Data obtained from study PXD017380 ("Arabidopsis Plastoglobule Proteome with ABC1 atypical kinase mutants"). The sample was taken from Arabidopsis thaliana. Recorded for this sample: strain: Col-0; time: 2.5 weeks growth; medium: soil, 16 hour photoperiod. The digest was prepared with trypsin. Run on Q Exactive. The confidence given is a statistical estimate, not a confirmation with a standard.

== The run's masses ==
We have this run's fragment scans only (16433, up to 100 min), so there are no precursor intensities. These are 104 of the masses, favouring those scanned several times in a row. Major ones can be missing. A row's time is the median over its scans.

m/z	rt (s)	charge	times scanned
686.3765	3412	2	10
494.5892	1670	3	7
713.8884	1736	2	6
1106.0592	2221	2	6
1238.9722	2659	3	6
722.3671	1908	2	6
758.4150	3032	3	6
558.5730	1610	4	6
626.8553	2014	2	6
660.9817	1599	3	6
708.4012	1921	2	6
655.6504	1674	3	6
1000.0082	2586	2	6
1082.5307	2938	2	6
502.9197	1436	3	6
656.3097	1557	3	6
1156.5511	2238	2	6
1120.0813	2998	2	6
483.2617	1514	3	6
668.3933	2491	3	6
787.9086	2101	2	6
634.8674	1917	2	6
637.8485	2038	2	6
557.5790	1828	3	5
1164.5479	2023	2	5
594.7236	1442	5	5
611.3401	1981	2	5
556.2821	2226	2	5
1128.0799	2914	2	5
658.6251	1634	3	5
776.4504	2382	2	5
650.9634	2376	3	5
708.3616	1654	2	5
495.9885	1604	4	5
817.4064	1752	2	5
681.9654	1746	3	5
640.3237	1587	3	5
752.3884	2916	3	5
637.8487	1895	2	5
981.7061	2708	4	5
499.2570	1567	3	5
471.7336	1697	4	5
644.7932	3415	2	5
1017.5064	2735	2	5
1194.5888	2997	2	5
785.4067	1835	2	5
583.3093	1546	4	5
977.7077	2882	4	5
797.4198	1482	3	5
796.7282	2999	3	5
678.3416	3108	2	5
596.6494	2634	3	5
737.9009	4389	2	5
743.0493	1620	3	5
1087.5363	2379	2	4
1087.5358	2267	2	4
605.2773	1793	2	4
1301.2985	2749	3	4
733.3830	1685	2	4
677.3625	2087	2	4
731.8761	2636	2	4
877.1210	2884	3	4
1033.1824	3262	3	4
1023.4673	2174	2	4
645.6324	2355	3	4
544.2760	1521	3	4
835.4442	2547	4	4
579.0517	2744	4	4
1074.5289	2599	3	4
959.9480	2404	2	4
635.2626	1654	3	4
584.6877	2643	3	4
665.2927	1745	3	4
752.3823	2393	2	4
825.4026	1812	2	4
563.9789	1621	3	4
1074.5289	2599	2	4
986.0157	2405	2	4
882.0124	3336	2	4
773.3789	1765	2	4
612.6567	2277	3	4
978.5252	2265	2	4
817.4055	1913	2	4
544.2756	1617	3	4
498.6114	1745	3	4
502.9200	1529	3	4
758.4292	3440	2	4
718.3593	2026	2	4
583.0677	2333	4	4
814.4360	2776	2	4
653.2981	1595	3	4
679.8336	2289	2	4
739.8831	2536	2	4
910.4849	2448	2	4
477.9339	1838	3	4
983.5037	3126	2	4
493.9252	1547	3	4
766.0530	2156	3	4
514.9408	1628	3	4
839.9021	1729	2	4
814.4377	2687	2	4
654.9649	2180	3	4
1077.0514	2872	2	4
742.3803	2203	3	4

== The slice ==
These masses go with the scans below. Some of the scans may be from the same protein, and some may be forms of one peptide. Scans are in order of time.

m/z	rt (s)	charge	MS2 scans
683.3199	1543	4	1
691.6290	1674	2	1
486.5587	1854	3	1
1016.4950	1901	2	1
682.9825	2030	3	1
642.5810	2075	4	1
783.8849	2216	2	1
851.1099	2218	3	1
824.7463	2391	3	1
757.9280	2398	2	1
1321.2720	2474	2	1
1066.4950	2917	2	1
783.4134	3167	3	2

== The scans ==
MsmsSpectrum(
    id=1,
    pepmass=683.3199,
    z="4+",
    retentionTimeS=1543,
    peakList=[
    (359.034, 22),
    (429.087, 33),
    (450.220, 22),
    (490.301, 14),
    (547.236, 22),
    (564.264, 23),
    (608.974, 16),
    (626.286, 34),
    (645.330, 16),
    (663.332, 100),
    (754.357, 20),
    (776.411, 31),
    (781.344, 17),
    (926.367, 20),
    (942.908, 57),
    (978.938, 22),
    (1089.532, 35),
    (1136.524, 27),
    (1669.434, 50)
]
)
Annotation: {"y4": 450.22, "y5": 564.26, "y6": 663.33, "y7": 776.41, "b11²⁺": 626.29, "y5-NH3": 547.24}
Likeliest peptide: LKDEGDHNNLDQQSSSDAIVNSSEK, probability 0.90

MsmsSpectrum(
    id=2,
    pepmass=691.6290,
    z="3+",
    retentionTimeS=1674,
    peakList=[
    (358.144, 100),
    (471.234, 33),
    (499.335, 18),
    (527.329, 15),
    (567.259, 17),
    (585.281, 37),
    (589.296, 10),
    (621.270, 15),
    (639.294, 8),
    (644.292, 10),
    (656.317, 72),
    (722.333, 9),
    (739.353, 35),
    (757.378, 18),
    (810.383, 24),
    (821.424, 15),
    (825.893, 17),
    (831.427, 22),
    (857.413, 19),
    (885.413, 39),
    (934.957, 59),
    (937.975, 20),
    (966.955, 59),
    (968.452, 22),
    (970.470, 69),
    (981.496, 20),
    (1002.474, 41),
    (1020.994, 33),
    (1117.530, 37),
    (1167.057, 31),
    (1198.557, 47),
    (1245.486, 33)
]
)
Annotation: -
Likeliest peptide: unknown

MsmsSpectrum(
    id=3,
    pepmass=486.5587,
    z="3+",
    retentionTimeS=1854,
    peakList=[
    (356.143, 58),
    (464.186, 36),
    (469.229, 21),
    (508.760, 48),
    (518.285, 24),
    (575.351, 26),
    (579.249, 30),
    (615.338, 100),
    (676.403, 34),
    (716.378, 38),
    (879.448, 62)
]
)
Annotation: {"y4": 518.29, "y5": 615.34, "y6": 716.38, "y7": 879.45, "y8²⁺": 508.76, "PEEI internal": 469.23}
Likeliest peptide: DYYHYTPEEIK, probability 0.99

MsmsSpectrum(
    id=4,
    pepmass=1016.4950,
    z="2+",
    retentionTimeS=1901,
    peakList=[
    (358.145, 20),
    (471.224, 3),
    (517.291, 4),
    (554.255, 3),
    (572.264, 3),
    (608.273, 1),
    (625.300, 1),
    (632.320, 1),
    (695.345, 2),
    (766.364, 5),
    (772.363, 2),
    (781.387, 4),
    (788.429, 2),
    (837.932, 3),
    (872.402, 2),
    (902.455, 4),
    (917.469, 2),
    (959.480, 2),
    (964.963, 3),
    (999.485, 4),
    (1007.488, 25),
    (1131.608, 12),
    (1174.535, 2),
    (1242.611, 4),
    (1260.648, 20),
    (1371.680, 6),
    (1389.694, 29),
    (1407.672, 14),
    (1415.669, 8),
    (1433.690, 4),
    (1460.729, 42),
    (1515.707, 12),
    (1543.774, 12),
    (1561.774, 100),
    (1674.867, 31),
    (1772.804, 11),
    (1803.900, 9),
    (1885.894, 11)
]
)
Annotation: {"y5": 517.29, "y6": 632.32, "y7": 788.43, "y8": 917.47, "y10": 1131.61, "y11": 1260.65, "y12": 1389.69, "y12²⁺": 695.35, "y13": 1460.73, "y14": 1561.77, "y14²⁺": 781.39, "y15": 1674.87, "y15²⁺": 837.93, "y16": 1803.90, "y16²⁺": 902.46, "y17²⁺": 959.48, "b4": 471.22, "b5": 572.26, "b13": 1515.71, "b16": 1772.80, "b17": 1885.89, "y12-H2O": 1371.68, "y14-H2O": 1543.77, "b5-H2O": 554.26, "b6-H2O": 625.30, "prec-H2O²⁺": 1007.49}
Likeliest peptide: NNEITAEEITERDEGALK, probability 0.99

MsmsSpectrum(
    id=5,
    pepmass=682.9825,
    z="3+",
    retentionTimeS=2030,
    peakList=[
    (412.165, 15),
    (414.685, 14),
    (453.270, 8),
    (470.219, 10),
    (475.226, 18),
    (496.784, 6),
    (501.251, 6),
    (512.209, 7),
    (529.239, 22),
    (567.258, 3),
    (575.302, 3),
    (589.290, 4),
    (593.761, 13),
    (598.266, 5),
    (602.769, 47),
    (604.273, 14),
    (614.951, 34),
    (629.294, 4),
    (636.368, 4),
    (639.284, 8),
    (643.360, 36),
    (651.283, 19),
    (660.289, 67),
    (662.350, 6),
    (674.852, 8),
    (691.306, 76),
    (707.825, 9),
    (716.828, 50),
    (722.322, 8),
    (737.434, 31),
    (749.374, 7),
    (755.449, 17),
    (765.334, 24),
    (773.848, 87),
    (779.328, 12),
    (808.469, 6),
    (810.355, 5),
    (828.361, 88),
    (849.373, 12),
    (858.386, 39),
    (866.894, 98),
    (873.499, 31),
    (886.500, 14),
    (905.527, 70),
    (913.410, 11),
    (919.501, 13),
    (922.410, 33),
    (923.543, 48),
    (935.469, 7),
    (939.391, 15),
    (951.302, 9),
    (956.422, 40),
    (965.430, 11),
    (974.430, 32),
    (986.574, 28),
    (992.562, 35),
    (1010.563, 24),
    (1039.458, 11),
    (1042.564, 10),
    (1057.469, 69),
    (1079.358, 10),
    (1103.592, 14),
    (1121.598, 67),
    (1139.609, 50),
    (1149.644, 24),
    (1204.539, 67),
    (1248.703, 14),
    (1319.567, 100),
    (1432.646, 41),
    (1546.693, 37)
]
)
Annotation: {"y4": 475.23, "y5": 604.27, "y6": 691.31, "y7": 828.36, "y7²⁺": 414.69, "y8": 956.42, "y9": 1057.47, "y9²⁺": 529.24, "y10": 1204.54, "y10²⁺": 602.77, "y11": 1319.57, "y11²⁺": 660.29, "y12": 1432.65, "y12²⁺": 716.83, "y13": 1546.69, "y13²⁺": 773.85, "y14²⁺": 866.89, "y16²⁺": 974.43, "b4": 501.25, "y7-H2O": 810.36, "y8-NH3": 939.39, "y9-H2O": 1039.46, "y10-H2O²⁺": 593.76, "y11-H2O²⁺": 651.28, "y12-H2O²⁺": 707.83, "y13-NH3²⁺": 765.33, "y14-NH3²⁺": 858.39, "y15-NH3²⁺": 922.41, "y16-H2O²⁺": 965.43, "b5-NH3": 598.27}
Likeliest peptide: VSQWNLDFTQHSEQGDR, probability 0.99

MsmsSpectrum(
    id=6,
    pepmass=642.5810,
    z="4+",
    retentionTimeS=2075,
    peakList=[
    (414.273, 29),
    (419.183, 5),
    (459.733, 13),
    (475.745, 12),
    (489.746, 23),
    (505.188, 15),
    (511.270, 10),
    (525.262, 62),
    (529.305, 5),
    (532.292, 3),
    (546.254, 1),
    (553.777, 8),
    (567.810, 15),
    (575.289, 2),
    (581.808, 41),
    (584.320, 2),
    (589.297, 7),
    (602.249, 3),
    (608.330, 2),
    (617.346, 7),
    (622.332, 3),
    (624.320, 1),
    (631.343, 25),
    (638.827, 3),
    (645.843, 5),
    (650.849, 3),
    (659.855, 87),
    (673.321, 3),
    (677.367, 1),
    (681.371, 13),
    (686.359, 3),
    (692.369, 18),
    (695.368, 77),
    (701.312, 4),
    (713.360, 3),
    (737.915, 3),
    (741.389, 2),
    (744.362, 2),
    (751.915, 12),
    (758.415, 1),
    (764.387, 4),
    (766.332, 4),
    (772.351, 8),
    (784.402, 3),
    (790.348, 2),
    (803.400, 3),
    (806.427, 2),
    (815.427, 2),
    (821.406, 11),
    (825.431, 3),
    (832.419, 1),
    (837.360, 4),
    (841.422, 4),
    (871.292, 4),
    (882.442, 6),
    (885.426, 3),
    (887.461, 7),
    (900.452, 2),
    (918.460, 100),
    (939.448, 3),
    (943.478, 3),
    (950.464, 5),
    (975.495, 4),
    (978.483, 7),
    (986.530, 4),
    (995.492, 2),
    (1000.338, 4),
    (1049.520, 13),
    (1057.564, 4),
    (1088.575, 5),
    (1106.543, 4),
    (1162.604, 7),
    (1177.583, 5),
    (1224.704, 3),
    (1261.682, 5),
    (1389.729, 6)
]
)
Annotation: {"y4": 414.27, "y5": 529.31, "y6": 692.37, "y7": 821.41, "y8": 918.46, "y8²⁺": 459.73, "b5": 584.32, "b6": 713.36, "b7": 784.40, "b8": 841.42, "b9": 978.48, "b9²⁺": 489.75, "b10": 1049.52, "b10²⁺": 525.26, "b11": 1162.60, "b11²⁺": 581.81, "b12": 1261.68, "b12²⁺": 631.34, "b13²⁺": 659.86, "b14": 1389.73, "b14²⁺": 695.37, "b15²⁺": 751.92, "b16²⁺": 825.43, "y7-H2O": 803.40, "y8-H2O": 900.45, "b12-H2O²⁺": 622.33, "b13-H2O²⁺": 650.85, "b14-H2O²⁺": 686.36, "PEYDP internal": 602.25}
Likeliest peptide: LVAYHEAGHALVGALM(+15.99)PEYDPVAK, probability 0.99

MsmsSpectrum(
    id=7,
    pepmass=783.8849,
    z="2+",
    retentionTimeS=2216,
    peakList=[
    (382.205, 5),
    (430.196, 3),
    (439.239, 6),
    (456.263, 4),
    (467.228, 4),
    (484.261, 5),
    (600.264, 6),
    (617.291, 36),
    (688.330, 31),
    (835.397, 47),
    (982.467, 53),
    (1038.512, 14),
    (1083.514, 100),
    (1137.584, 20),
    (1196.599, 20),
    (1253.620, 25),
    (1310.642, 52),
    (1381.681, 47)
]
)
Annotation: {"y5": 617.29, "y6": 688.33, "y7": 835.40, "y8": 982.47, "y9": 1083.51, "y10": 1196.60, "y11": 1253.62, "y12": 1310.64, "y13": 1381.68, "y5-NH3": 600.26, "b6-NH3": 467.23}
Likeliest peptide: GQAGGLTFFAPSEER, probability 0.99

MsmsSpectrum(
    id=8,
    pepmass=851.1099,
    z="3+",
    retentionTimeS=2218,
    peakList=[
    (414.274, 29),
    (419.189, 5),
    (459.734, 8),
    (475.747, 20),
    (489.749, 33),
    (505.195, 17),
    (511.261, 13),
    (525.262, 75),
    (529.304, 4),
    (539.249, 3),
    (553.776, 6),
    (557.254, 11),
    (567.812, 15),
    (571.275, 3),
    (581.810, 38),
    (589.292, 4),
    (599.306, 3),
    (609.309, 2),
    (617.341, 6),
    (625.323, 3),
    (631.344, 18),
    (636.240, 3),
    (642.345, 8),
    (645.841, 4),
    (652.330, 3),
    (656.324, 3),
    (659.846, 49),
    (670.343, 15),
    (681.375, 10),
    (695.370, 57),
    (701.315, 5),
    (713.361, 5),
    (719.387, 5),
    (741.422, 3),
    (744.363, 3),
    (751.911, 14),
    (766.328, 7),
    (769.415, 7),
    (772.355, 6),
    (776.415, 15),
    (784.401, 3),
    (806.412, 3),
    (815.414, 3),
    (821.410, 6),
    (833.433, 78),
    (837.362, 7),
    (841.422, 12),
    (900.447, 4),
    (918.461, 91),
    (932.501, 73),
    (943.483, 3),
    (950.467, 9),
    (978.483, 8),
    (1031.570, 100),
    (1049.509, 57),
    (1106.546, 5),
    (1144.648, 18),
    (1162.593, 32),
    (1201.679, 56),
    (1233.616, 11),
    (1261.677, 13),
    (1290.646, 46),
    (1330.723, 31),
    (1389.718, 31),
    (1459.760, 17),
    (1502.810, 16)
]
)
Compared with scan 6, this peptide measures about 15.99 Da lighter. Recurring here: scan 6's b14, b14²⁺, b15²⁺, y4, y5, y7, y8 and y8²⁺.
Annotation: {"y4": 414.27, "y5": 529.30, "y7": 821.41, "y8": 918.46, "y8²⁺": 459.73, "y11": 1233.62, "y12": 1290.65, "b6": 713.36, "b7": 784.40, "b8": 841.42, "b9": 978.48, "b9²⁺": 489.75, "b10": 1049.51, "b10²⁺": 525.26, "b11": 1162.59, "b11²⁺": 581.81, "b12": 1261.68, "b12²⁺": 631.34, "b13²⁺": 659.85, "b14": 1389.72, "b14²⁺": 695.37, "b15": 1502.81, "b15²⁺": 751.91, "y8-H2O": 900.45, "PEYD internal": 505.20, "PEYDPV internal": 701.32}
Likeliest peptide: LVAYHEAGHALVGALMPEYDPVAK, probability 0.99

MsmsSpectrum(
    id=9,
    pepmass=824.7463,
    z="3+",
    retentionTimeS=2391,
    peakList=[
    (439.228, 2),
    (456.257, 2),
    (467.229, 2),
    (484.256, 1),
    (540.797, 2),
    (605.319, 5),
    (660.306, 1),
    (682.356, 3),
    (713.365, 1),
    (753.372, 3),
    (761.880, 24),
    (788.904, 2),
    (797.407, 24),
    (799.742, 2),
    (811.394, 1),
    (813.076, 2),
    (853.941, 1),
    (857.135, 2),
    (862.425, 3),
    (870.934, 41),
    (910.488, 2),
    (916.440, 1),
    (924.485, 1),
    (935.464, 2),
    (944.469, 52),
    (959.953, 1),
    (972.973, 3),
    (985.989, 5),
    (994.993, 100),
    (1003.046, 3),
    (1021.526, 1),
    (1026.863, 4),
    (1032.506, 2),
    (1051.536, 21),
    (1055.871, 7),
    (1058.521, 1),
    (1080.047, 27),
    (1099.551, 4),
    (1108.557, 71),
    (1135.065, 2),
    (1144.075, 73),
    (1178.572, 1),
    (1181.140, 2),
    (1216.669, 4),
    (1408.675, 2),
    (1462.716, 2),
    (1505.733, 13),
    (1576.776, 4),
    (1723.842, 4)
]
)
Annotation: {"y6": 682.36, "y7": 811.39, "y8": 924.49, "y9²⁺": 540.80, "y10²⁺": 605.32, "y13²⁺": 761.88, "y14²⁺": 797.41, "y15²⁺": 870.93, "y16²⁺": 944.47, "y17²⁺": 994.99, "y18²⁺": 1051.54, "y19²⁺": 1080.05, "y20²⁺": 1108.56, "y21²⁺": 1144.08, "b6": 484.26, "y12-NH3": 1408.68, "y13-NH3": 1505.73, "y13-NH3²⁺": 753.37, "y14-NH3": 1576.78, "y15-NH3": 1723.84, "y16-H2O²⁺": 935.46, "y17-H2O²⁺": 985.99, "y20-H2O²⁺": 1099.55, "y21-H2O²⁺": 1135.07, "b6-NH3": 467.23, "a6": 456.26}
Likeliest peptide: GQAGGLTFFAPSEERLESGLYSR, probability 0.99

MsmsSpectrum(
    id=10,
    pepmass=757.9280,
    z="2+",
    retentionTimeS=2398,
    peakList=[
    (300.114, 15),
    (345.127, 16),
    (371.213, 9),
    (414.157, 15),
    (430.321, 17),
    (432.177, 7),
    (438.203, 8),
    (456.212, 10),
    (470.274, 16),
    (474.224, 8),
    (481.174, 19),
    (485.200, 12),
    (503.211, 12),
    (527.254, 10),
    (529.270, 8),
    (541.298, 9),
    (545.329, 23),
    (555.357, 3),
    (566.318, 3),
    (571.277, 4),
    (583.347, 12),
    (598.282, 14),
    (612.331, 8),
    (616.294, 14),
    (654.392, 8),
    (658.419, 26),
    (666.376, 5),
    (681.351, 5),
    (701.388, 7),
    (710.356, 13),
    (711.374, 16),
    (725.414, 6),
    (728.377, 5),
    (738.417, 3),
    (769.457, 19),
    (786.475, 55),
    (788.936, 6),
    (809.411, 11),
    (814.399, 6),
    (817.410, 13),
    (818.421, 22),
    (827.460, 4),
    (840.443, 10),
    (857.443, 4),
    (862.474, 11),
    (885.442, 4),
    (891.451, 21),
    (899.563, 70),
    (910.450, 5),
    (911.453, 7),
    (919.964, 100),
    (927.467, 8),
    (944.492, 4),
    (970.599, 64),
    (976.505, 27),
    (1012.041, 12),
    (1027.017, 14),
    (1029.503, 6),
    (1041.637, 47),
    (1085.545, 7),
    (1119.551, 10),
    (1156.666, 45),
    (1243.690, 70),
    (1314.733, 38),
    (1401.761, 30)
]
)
Annotation: {"y5": 545.33, "y6": 658.42, "y7": 786.48, "y8": 899.56, "y9": 970.60, "y10": 1041.64, "y11": 1156.67, "y12": 1243.69, "y13": 1314.73, "y14": 1401.76, "y14²⁺": 701.39, "b5": 474.22, "b7": 616.29, "b9": 857.44, "b11": 1085.55, "y7-NH3": 769.46, "b5-H2O": 456.21, "b6-H2O": 527.25, "b7-H2O": 598.28, "b8-H2O": 711.37}
Likeliest peptide: LSASDAAIQLDLIGK, probability 0.99

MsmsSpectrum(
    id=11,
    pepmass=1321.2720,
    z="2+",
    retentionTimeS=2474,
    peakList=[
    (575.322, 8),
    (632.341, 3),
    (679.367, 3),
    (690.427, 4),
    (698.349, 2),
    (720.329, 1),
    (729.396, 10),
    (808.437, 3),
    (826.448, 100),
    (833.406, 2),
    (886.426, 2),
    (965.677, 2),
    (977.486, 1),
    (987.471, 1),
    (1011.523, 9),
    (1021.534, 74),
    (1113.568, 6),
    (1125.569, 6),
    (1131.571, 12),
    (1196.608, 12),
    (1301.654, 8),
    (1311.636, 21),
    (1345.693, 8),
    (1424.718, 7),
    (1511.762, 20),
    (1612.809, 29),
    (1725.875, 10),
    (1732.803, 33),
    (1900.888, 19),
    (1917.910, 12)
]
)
Annotation: -
Likeliest peptide: none found

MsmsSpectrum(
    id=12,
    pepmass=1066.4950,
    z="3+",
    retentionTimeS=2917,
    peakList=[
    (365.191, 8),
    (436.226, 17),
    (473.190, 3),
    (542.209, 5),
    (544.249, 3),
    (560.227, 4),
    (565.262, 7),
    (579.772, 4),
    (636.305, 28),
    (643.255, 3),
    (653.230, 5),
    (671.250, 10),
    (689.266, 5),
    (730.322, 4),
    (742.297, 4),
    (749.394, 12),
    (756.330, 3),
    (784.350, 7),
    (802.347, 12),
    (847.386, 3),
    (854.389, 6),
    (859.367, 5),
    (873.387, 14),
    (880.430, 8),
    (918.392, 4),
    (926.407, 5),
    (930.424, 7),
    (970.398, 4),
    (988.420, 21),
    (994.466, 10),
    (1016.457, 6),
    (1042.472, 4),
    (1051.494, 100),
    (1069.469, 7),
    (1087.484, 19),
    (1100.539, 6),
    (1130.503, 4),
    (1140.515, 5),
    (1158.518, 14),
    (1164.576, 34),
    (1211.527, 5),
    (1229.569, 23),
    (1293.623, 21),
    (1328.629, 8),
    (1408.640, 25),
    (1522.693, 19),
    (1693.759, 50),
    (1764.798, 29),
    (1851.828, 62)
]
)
Annotation: {"b4": 473.19, "b5": 560.23, "b6": 689.27, "b7": 802.35, "b8": 873.39, "b9": 988.42, "b10": 1087.48, "b11": 1158.52, "b12": 1229.57, "b13": 1328.63, "y14-H2O": 1522.69, "y16-H2O": 1693.76, "y16-H2O²⁺": 847.39, "y17-H2O": 1764.80, "y18-H2O": 1851.83, "b5-H2O": 542.21, "b6-H2O": 671.25, "b7-H2O": 784.35, "b9-H2O": 970.40, "b10-H2O": 1069.47, "b11-H2O": 1140.52}
Likeliest peptide: EVEDSELADVAAVSAGNNYEVGNMIAEAMAK, probability 0.90

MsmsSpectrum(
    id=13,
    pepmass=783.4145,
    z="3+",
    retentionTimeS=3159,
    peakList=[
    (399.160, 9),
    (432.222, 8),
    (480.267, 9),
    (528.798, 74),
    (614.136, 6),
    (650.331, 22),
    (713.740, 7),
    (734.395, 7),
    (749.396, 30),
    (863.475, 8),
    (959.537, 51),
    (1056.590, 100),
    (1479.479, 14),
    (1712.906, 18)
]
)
Annotation: {"y4": 432.22, "y6": 650.33, "y7": 749.40, "y9": 959.54, "y9²⁺": 480.27, "y10": 1056.59, "y10²⁺": 528.80}
Likeliest peptide: DVDSVLQTLSSFPPIVFAGEAR, probability 0.60

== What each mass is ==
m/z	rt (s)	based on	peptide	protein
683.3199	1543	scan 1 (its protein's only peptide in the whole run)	LKDEGDHNNLDQQSSSDAIVNSSEK	IAR1 (rests on one peptide)
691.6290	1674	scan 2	unassigned	-
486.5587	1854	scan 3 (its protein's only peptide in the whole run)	DYYHYTPEEIK	FLN1 (rests on one peptide)
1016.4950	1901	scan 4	NNEITAEEITERDEGALK	NAP1;2
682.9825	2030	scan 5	VSQWNLDFTQHSEQGDR	DHS2
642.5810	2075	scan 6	LVAYHEAGHALVGALM(+15.99)PEYDPVAK	FTSH5 (or a close relative)
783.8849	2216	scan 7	GQAGGLTFFAPSEER	FTSH5 (or a close relative)
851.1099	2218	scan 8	LVAYHEAGHALVGALMPEYDPVAK	FTSH5 (or a close relative)
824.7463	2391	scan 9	GQAGGLTFFAPSEERLESGLYSR	FTSH5 (or a close relative)
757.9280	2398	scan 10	LSASDAAIQLDLIGK	At1g02150
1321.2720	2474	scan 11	unassigned	-
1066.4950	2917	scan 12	EVEDSELADVAAVSAGNNYEVGNMIAEAMAK	CPN60B3
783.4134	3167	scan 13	DVDSVLQTLSSFPPIVFAGEAR (uncertain)	DHS2, if the peptide is right

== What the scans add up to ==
- Scans 6, 7, 8 and 9: 3 peptides of ATP-dependent zinc metalloprotease FTSH 5, chloroplastic (FTSH5, Q9FH02). These scans cover residues 508-531 and 538-560 of its 704 residues. Each could also come from a close relative.